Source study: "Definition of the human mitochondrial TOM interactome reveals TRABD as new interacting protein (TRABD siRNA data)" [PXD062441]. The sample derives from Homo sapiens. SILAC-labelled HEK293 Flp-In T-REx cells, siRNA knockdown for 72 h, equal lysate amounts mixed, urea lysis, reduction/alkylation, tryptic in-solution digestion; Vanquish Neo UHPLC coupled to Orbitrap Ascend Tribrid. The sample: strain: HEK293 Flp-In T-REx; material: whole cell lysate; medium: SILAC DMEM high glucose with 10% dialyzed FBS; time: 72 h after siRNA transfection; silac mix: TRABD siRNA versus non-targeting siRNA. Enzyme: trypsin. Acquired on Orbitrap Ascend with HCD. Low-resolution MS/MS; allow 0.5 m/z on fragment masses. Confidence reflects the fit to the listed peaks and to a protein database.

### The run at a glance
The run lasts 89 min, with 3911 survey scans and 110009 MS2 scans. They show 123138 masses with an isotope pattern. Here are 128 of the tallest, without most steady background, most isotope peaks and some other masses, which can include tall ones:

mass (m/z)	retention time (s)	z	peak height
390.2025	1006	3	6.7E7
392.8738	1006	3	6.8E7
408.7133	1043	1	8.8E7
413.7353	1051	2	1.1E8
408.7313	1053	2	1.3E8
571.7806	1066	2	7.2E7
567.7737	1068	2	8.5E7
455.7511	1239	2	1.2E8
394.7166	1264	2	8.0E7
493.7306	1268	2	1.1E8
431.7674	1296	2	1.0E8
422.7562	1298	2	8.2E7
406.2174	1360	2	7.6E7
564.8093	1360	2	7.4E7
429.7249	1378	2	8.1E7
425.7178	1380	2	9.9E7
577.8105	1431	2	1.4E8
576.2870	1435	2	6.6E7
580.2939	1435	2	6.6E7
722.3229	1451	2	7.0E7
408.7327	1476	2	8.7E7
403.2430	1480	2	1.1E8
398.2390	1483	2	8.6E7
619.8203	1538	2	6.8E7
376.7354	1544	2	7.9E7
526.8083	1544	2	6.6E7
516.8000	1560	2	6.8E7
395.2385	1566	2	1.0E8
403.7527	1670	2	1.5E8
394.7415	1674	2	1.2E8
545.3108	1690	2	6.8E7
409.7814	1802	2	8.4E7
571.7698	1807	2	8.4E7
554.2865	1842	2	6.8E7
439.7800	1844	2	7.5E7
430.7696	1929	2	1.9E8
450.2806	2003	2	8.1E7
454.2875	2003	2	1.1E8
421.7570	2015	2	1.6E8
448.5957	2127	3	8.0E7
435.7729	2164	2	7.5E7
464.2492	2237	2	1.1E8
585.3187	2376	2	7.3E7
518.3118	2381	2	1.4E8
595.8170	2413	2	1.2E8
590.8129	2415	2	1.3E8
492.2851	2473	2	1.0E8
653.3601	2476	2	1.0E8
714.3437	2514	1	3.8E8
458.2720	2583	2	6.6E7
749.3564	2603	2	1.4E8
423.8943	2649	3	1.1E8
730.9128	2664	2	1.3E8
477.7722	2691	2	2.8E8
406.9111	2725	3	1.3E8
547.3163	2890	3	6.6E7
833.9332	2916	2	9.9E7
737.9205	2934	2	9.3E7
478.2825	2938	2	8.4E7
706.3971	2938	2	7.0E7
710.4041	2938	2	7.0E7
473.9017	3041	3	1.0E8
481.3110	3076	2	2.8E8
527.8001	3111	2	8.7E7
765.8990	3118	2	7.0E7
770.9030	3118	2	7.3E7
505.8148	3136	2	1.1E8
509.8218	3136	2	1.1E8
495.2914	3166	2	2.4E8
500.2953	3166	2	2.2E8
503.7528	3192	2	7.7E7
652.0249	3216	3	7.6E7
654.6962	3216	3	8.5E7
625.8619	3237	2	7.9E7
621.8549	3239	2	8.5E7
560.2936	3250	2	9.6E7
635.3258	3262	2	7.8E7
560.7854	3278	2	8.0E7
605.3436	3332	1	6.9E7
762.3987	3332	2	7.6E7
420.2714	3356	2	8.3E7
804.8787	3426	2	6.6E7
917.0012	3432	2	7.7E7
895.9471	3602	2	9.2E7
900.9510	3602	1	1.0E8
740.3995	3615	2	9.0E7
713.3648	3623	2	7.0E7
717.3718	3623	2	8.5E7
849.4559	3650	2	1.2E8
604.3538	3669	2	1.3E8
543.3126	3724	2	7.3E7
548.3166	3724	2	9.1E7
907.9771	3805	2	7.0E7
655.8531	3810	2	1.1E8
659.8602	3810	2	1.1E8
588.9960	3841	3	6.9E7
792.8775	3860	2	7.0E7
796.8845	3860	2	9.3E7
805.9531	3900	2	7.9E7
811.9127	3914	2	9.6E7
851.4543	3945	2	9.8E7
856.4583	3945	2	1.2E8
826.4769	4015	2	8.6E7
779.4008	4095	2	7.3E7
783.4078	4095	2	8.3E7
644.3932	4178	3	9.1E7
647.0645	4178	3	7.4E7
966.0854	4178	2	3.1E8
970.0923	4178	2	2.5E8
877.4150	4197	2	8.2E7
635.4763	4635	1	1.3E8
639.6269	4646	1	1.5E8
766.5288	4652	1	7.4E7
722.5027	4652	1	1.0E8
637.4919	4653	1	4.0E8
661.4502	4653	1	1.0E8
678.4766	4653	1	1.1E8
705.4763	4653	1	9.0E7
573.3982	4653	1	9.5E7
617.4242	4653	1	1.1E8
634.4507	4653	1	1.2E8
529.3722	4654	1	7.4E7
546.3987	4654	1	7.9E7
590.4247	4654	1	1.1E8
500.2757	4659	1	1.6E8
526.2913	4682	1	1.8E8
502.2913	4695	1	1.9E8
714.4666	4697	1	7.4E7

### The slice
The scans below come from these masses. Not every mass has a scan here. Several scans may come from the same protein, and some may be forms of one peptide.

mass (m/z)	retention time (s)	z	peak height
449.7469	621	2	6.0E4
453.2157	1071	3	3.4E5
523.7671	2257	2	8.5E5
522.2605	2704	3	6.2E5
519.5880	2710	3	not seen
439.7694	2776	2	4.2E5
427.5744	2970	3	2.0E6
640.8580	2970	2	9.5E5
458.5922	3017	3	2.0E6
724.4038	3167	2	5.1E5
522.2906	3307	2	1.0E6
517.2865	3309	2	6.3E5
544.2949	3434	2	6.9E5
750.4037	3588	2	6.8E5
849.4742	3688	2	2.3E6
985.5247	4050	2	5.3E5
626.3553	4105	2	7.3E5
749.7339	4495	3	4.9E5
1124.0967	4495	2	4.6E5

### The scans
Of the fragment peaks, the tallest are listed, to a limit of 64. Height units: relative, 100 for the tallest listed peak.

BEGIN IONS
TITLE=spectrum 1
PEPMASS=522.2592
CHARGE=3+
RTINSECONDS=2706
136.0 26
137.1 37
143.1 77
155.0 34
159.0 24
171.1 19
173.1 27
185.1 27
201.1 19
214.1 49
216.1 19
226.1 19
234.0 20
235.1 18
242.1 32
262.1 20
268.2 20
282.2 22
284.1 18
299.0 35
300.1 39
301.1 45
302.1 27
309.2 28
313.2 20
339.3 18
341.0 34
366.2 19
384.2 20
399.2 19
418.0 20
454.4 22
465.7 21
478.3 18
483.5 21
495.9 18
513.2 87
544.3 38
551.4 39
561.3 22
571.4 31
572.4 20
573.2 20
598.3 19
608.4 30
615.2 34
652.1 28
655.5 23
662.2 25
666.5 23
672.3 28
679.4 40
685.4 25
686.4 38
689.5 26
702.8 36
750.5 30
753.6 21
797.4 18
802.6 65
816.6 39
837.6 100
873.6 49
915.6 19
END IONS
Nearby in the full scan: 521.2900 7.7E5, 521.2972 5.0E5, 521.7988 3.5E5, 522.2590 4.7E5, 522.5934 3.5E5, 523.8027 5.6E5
Call: C(cam)TTDHISAAGPWLK(+8) [firm, 99%]
Ions assigned:
- y1, 155.0
- y2, 268.2
- y3, 454.4
- y4, 551.4
- y5, 608.4
- y6, 679.4
- y7, 750.5
- y8, 837.6
- y10++, 544.3
- y13++, 702.8
- b2, 262.1
- b4, 478.3
- b5, 615.2
- y1-H2O, 137.1
- b7-H2O++, 399.2
- a2, 234.0
- immonium W, 159.0

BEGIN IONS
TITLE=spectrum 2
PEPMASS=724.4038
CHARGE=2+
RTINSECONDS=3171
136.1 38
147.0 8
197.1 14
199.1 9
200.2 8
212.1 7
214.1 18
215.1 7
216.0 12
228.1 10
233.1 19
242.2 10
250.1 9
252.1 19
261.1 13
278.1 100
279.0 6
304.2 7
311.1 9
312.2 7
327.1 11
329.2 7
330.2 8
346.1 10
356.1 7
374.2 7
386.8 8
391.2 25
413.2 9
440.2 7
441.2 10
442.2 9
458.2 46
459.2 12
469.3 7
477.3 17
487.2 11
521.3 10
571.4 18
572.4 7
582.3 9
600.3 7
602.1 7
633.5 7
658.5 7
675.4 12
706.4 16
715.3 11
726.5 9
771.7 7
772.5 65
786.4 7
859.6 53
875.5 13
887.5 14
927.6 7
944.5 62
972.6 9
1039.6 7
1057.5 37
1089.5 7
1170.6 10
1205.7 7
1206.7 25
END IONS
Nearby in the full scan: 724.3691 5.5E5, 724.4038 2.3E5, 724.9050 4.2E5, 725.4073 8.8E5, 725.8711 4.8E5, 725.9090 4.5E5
Call: QLSFISPPTPQPK(+8) [firm, 99%]
Ions assigned:
- y2, 252.1
- y4, 477.3
- y6, 675.4
- y7, 772.5
- y7++, 386.8
- y8, 859.6
- y9, 972.6
- y11, 1206.7
- b2, 242.2
- b3, 329.2
- b3-H2O, 311.1
- b4-H2O, 458.2
- b5-H2O, 571.4
- a2, 214.1
- parent-H2O++, 715.3

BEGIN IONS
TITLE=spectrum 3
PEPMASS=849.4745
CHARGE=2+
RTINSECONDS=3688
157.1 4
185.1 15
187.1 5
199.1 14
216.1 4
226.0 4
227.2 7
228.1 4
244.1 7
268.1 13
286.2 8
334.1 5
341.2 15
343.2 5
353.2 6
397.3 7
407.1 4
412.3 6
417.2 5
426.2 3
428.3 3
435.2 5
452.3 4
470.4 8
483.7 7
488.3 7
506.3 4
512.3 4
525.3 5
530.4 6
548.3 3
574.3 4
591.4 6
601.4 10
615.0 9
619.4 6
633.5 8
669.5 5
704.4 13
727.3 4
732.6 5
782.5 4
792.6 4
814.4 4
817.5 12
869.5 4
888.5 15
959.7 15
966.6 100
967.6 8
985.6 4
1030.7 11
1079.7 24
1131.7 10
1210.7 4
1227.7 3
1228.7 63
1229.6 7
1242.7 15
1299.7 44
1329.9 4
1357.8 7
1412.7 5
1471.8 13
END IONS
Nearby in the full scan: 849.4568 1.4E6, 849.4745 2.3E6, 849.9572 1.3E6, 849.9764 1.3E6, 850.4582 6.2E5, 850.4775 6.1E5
Call: IATLGYLPTQQDVLR(+10) [firm, 99%]
Ions assigned:
- y3, 397.3
- y4, 512.3
- y7, 869.5
- y8, 966.6
- y8++, 483.7
- y9, 1079.7
- y10, 1242.7
- y11, 1299.7
- y12, 1412.7
- b3, 286.2
- b6, 619.4
- b7, 732.6
- b3-H2O, 268.1
- b6-H2O, 601.4
- a2, 157.1
- a5, 428.3
- a6, 591.4
- a7, 704.4
- a10, 1030.7
- y1 or b2, 185.1
- y8 M+1, 967.6

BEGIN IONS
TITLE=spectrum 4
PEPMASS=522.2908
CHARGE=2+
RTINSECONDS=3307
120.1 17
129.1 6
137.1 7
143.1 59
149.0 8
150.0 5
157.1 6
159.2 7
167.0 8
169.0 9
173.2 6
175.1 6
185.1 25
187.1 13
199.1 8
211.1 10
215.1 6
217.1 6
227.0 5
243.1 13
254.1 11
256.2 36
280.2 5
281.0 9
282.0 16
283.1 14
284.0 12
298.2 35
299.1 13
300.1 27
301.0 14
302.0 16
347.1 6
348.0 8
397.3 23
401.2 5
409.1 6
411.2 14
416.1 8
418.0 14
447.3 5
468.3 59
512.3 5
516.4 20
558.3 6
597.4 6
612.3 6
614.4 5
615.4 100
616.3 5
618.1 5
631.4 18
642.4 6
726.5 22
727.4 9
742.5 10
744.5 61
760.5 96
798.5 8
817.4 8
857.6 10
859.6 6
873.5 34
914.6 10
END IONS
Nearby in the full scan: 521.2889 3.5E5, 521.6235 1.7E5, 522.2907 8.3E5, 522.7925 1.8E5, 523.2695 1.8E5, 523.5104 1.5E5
Call: EGLEFAVIR(+10) [firm, 99%]
Ions assigned:
- y1, 185.1
- y2, 298.2
- y3, 397.3
- y4, 468.3
- y5, 615.4
- y6, 744.5
- y7, 857.6
- y8, 914.6
- b2, 187.1
- b3, 300.1
- b8, 859.6
- y2-H2O, 280.2
- y5-H2O, 597.4
- y6-H2O, 726.5
- b2-H2O, 169.0
- b4-H2O, 411.2
- b5-H2O, 558.3
- a2, 159.2
- a4, 401.2
- immonium F, 120.1
- y5 M+1, 616.3

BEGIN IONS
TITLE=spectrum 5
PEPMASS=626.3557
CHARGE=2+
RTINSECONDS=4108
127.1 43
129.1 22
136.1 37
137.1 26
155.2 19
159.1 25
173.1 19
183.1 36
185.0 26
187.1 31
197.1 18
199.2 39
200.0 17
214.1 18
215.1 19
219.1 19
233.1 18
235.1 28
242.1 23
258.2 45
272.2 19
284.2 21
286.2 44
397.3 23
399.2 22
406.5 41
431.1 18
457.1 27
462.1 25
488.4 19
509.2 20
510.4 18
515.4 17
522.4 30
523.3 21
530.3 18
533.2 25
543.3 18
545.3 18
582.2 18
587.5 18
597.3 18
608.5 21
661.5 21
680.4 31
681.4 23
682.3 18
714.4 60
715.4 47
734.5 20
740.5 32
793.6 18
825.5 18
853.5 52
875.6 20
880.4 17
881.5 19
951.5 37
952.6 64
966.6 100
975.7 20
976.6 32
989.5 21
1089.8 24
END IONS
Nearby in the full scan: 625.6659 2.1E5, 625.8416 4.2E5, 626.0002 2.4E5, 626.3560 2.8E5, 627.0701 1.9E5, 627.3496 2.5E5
Call: VWLIDDILEK(+8) [firm, 99%]
Ions assigned:
- y1, 155.2
- y2, 284.2
- y3, 397.3
- y6, 740.5
- y7, 853.5
- y8, 966.6
- b2, 286.2
- b3, 399.2
- y5-NH3, 608.5
- a2, 258.2
- immonium W, 159.1

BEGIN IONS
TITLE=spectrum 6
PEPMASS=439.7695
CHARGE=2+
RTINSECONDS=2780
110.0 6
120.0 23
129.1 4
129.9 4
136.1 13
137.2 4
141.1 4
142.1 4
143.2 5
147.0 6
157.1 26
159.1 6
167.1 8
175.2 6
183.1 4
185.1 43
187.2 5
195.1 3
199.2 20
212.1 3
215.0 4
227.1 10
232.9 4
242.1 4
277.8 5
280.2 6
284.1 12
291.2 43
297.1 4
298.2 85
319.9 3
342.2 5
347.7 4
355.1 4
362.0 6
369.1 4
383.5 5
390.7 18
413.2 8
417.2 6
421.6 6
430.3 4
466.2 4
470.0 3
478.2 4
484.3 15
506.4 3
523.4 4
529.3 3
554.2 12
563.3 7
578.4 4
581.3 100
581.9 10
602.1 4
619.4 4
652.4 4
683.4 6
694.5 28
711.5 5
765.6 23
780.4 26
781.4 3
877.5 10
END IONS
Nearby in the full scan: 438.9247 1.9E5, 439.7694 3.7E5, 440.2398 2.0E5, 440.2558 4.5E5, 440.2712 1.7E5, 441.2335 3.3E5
Call: LALPADIR(+10) [firm, 99%]
Ions assigned:
- y3, 413.2
- y4, 484.3
- y5, 581.3
- y5++, 291.2
- y7, 765.6
- a2, 157.1
- b2-H2O or y1-H2O, 167.1
- y1 or b2, 185.1
- y2 or b3, 298.2
- y6 or b7, 694.5

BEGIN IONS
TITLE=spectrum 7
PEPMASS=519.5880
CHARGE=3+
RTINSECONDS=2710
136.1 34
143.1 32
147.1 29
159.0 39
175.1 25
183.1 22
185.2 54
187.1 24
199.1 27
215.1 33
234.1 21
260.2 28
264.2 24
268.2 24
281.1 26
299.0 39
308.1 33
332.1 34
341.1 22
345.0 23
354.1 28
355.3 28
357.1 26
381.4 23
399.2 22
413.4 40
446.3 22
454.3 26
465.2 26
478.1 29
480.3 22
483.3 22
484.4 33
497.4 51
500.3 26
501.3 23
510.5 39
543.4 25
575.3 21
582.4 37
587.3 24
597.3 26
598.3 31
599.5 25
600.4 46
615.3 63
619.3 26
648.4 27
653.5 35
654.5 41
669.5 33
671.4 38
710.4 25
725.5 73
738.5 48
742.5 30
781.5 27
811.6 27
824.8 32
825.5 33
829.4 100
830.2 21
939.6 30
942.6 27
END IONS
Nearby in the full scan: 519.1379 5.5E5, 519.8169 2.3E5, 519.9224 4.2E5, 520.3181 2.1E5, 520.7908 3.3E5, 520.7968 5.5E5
Against scan 1, the neutral mass is about 8.01 Da lighter. Recurring here: scan 1's b4 and b5. Shifted by that mass: scan 1's y1 to 147.1, y2 to 260.2, y3 to 446.3, y4 to 543.4, y5 to 600.4.
Call: C(cam)TTDHISAAGPWLK [firm, 99%]
Ions assigned:
- y1, 147.1
- y2, 260.2
- y3, 446.3
- y4, 543.4
- y5, 600.4
- y6, 671.4
- y7, 742.5
- y8, 829.4
- y9, 942.6
- y12++, 648.4
- b4, 478.1
- b5, 615.3
- b5++, 308.1
- y5-H2O, 582.4
- b5-H2O, 597.3
- b6-H2O, 710.4
- a2, 234.1
- a5, 587.3
- b7-H2O++ or y11+++, 399.2
- immonium W, 159.0

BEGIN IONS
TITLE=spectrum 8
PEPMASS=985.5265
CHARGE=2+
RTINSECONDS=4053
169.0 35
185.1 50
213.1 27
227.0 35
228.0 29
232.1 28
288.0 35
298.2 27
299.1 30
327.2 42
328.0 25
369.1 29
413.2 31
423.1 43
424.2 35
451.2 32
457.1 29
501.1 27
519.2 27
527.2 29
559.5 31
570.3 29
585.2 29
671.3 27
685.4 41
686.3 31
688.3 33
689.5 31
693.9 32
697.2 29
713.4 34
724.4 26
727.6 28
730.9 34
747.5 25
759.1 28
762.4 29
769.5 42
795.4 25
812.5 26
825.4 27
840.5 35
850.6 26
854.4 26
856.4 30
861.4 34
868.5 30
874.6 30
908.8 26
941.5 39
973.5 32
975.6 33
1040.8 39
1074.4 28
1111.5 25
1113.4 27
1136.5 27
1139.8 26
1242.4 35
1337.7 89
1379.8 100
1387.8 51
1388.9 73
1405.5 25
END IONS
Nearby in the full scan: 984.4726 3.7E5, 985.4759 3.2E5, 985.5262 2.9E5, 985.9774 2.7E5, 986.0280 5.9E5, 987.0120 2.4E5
Call: VLGFSEPTVVTAALNC(cam)VGK(+8) [firm, 99%]
Ions assigned:
- y5, 585.2
- y7, 769.5
- y8, 840.5
- y9, 941.5
- y10, 1040.8
- y11, 1139.8
- y11++, 570.3
- y13, 1337.7
- b2, 213.1
- a2, 185.1

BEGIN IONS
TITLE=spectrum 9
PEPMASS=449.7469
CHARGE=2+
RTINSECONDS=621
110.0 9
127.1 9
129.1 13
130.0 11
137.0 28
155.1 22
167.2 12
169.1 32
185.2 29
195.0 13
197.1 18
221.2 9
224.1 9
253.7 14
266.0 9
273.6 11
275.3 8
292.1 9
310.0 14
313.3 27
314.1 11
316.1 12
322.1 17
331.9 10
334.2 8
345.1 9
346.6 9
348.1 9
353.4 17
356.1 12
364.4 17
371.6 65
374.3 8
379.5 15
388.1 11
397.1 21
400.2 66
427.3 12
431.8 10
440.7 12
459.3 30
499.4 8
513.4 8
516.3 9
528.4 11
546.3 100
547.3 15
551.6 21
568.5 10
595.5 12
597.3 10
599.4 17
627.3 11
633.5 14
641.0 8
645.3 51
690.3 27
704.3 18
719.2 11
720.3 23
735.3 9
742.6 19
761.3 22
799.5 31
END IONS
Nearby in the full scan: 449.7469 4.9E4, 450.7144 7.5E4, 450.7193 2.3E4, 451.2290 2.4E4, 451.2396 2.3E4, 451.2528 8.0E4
Call: VGPVSHHR(+10) [firm, 99%]
Ions assigned:
- y1, 185.2
- y2, 322.1
- y3, 459.3
- y4, 546.3
- y5, 645.3
- y6, 742.6
- y6++, 371.6
- y7, 799.5
- y7++, 400.2
- y1-H2O, 167.2
- a2, 129.1
- parent-H2O++, 440.7
- immonium H, 110.0
- y4 M+1, 547.3

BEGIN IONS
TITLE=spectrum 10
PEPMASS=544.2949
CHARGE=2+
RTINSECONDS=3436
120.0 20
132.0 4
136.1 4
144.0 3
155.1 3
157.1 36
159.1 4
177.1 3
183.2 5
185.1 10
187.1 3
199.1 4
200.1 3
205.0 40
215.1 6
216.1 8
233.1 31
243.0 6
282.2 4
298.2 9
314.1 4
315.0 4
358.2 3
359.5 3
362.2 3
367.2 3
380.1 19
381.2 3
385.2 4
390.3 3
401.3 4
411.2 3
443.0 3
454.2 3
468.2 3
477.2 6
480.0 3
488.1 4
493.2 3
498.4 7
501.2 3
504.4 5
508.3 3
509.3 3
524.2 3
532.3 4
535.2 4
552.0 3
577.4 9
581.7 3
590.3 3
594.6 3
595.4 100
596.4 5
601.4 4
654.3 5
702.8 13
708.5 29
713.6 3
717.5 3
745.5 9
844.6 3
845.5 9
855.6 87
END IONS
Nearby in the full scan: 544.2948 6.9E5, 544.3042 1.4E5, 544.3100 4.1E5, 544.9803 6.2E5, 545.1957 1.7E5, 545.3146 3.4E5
Call: TMFLPLAER(+10) [firm, 99%]
Ions assigned:
- y1, 185.1
- y3, 385.2
- y4, 498.4
- y5, 595.4
- y5++, 298.2
- y6, 708.5
- y7, 855.6
- b2, 233.1
- b3, 380.1
- b5, 590.3
- y3-H2O, 367.2
- y5-H2O, 577.4
- b2-H2O, 215.1
- b2-NH3, 216.1
- b3-H2O, 362.2
- a2, 205.0
- immonium F, 120.0
- b3 M+1, 381.2
- y5 M+1, 596.4

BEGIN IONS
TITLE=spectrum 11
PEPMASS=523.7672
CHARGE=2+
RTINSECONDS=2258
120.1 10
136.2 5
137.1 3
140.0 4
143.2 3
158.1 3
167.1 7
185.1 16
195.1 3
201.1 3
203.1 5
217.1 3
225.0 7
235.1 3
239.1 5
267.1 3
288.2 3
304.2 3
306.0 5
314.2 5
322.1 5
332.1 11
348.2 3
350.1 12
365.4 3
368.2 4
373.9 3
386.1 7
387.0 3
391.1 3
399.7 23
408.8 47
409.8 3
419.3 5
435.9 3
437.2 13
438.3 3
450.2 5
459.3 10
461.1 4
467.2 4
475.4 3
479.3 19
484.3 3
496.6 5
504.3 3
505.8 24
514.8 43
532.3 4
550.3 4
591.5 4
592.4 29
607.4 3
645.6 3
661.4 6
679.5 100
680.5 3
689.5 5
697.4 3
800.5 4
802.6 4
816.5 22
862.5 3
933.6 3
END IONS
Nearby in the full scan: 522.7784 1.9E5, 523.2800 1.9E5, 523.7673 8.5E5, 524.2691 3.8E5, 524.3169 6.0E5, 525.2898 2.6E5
Call: ETHSLFFR(+10) [firm, 99%]
Ions assigned:
- y1, 185.1
- y2, 332.1
- y3, 479.3
- y4, 592.4
- y5, 679.5
- y6, 816.5
- y6++, 408.8
- y7++, 459.3
- b3, 368.2
- b7, 862.5
- y2-H2O, 314.2
- y5-H2O, 661.4
- y6-H2O++, 399.7
- b3-H2O, 350.1
- b4-H2O, 437.2
- b5-H2O, 550.3
- b6-H2O, 697.4
- a2, 203.1
- parent-H2O++, 514.8
- immonium F, 120.1
- b4-H2O M+1, 438.3
- y5 M+1, 680.5

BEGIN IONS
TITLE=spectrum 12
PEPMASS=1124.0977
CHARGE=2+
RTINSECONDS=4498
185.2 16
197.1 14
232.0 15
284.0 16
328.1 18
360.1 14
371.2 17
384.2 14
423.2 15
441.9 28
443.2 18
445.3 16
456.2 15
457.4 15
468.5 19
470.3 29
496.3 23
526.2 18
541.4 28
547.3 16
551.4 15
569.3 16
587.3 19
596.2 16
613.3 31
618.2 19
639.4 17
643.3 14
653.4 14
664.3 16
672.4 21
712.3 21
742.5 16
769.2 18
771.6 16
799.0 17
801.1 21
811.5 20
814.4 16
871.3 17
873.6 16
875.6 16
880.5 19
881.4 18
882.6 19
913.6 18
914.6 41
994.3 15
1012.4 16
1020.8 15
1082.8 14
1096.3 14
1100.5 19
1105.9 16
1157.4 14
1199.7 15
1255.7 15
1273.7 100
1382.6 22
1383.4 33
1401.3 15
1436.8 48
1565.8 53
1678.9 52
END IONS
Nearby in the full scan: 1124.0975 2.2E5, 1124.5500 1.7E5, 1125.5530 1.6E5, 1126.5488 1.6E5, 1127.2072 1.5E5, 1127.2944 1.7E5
Call: VPTTGIIEYPFDLENIIFR(+10) [firm, 99%]
Ions assigned:
- y1, 185.2
- y3, 445.3
- y5, 672.4
- y7, 914.6
- y10, 1273.7
- y11, 1436.8
- y12, 1565.8
- y13, 1678.9
- b2, 197.1
- b5, 456.2
- b6, 569.3
- b8, 811.5
- y10-H2O, 1255.7
- b6-H2O, 551.4
- a4, 371.2
- a6 or y4-NH3, 541.4

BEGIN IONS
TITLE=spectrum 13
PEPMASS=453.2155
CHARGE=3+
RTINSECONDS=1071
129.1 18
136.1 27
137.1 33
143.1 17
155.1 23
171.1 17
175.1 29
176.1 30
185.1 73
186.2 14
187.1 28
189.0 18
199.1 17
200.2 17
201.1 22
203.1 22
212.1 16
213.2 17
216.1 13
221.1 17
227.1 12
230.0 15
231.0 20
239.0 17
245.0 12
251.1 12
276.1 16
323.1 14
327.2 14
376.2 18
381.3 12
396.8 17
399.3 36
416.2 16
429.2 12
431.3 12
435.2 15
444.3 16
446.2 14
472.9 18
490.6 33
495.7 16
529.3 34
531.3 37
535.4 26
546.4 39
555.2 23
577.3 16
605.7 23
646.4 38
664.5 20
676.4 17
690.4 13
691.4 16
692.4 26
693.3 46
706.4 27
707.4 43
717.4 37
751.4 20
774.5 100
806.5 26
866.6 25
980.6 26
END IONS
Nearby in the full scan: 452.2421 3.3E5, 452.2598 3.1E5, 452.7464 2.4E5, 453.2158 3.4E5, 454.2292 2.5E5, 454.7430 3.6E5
Call: FTENDSEK(+8)VDR(+10) [firm, 99%]
Ions assigned:
- y1, 185.1
- y3, 399.3
- y3++, 200.2
- y4, 535.4
- y5, 664.5
- y6, 751.4
- y7, 866.6
- y8, 980.6
- y8++, 490.6
- y9-H2O++, 546.4

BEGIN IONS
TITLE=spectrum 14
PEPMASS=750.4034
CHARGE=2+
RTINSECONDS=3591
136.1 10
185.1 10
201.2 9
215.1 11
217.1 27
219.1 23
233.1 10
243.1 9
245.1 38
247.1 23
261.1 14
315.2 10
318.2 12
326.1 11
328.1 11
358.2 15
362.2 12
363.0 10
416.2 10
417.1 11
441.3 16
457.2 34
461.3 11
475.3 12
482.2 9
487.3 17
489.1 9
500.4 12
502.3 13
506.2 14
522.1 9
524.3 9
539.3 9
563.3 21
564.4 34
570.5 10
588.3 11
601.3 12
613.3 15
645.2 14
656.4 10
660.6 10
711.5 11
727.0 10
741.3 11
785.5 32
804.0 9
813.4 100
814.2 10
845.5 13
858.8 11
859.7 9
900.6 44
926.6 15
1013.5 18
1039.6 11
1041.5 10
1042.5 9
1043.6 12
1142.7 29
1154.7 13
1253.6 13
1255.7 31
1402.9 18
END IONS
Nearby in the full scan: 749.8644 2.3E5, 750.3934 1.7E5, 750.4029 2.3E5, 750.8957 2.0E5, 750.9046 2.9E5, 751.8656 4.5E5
Call: VFVDLLPATQC(cam)TK(+8) [firm, 99%]
Ions assigned:
- y3, 416.2
- y5, 645.2
- y7, 813.4
- y8, 926.6
- y9, 1039.6
- y10, 1154.7
- y11, 1253.6
- b2, 247.1
- b4, 461.3
- a2, 219.1
- a3, 318.2
- parent-H2O++, 741.3

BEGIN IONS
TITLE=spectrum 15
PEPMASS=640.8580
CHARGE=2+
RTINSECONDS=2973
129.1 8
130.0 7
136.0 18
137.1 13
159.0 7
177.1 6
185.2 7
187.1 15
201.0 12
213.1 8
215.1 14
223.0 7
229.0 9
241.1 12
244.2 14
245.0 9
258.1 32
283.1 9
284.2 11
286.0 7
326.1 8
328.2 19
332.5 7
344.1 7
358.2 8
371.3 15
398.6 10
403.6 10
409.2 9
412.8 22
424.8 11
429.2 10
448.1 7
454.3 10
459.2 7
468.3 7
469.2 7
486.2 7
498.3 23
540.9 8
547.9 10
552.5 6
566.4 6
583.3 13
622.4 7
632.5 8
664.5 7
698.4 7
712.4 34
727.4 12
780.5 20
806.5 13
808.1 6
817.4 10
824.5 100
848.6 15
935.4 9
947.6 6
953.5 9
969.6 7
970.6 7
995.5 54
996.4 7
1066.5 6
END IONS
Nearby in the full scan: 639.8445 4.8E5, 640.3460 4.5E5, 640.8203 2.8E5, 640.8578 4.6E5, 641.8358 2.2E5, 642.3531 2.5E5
Call: WVFK(+8)EEGVLR(+10) [firm, 99%]
Ions assigned:
- y1, 185.2
- y4, 454.3
- y5, 583.3
- y6, 712.4
- y7, 848.6
- y7++, 424.8
- y8, 995.5
- y8++, 498.3
- y9++, 547.9
- b2, 286.0
- b5, 698.4
- y5-NH3, 566.4
- b4-NH3, 552.5
- a2, 258.1
- y8 M+1, 996.4

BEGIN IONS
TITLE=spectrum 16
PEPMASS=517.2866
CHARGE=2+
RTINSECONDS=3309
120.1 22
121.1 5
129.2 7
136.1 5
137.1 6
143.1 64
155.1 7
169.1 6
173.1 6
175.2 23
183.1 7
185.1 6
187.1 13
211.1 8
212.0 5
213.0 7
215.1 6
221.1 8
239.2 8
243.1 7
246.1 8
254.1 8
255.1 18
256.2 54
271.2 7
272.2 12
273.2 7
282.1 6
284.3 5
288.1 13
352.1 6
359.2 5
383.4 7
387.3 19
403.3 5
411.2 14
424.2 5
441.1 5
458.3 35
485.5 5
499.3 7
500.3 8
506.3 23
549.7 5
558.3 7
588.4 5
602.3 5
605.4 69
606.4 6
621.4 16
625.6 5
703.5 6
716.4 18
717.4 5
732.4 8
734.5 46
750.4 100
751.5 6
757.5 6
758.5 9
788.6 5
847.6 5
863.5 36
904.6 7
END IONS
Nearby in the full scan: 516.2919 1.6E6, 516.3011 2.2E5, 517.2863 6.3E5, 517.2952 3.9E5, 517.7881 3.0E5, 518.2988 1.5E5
Compared with scan 4, this peptide measures about 10.01 Da lighter. Recurring here: that scan's b2. Shifted by that mass: scan 4's y1 to 175.2, y2 to 288.1, y3 to 387.3, y4 to 458.3, y5 to 605.4.
Call: EGLEFAVIR [firm, 99%]
Ions assigned:
- y1, 175.2
- y2, 288.1
- y3, 387.3
- y4, 458.3
- y5, 605.4
- y6, 734.5
- y7, 847.6
- y7++, 424.2
- y8, 904.6
- b2, 187.1
- y2-NH3, 271.2
- y5-NH3, 588.4
- y6-H2O, 716.4
- b2-H2O, 169.1
- b3-H2O, 282.1
- b4-H2O, 411.2
- b5-H2O, 558.3
- a3, 272.2
- immonium F, 120.1
- y5 M+1, 606.4

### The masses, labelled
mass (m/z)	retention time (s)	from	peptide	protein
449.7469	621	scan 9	VGPVSHHR(+10)	DDOST
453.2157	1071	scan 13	FTENDSEK(+8)VDR(+10)	CTNNBL1
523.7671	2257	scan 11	ETHSLFFR(+10)	DDOST
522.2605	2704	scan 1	C(cam)TTDHISAAGPWLK(+8)	ACO2
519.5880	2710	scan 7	C(cam)TTDHISAAGPWLK	ACO2
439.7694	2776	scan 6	LALPADIR(+10)	NAA25
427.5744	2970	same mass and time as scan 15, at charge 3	WVFK(+8)EEGVLR(+10)	DDOST
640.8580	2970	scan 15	WVFK(+8)EEGVLR(+10)	DDOST
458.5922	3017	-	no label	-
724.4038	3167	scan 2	QLSFISPPTPQPK(+8)	PRPF3
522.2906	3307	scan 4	EGLEFAVIR(+10)	PUS1
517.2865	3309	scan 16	EGLEFAVIR	PUS1
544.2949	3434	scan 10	TMFLPLAER(+10)	NAA25
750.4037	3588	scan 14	VFVDLLPATQC(cam)TK(+8)	NAA25
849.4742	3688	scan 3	IATLGYLPTQQDVLR(+10)	GNA11
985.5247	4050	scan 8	VLGFSEPTVVTAALNC(cam)VGK(+8)	PRPF3
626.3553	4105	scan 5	VWLIDDILEK(+8)	PUS1
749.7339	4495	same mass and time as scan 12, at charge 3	VPTTGIIEYPFDLENIIFR(+10)	GNA11 (or a close relative)
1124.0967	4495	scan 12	VPTTGIIEYPFDLENIIFR(+10)	GNA11 (or a close relative)

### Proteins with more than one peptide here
- Scans 2 and 8: 2 peptides of U4/U6 small nuclear ribonucleoprotein Prp3 (PRPF3, O43395). These scans cover residues 22-40 and 159-171 of its 683 residues.
- Scans 3 and 12: 2 peptides of Guanine nucleotide-binding protein subunit alpha-11 (GNA11, P29992). These scans cover residues 167-181 and 184-202 of its 359 residues. 1 of the peptides could also come from a close relative.
- Scans 4, 5 and 16: 2 peptides of Pseudouridylate synthase 1 homolog (PUS1, Q9Y606). These scans cover residues 160-169 and 275-283 of its 427 residues.
- Scans 6, 10 and 14: 3 peptides of N-alpha-acetyltransferase 25, NatB auxiliary subunit (NAA25, Q14CX7). These scans cover residues 171-179, 371-383 and 402-409 of its 972 residues.
- Scans 9, 11 and 15: 3 peptides of Dolichyl-diphosphooligosaccharide--protein glycosyltransferase 48 kDa subunit (DDOST, P39656). These scans cover residues 58-65 and 298-315 of its 456 residues.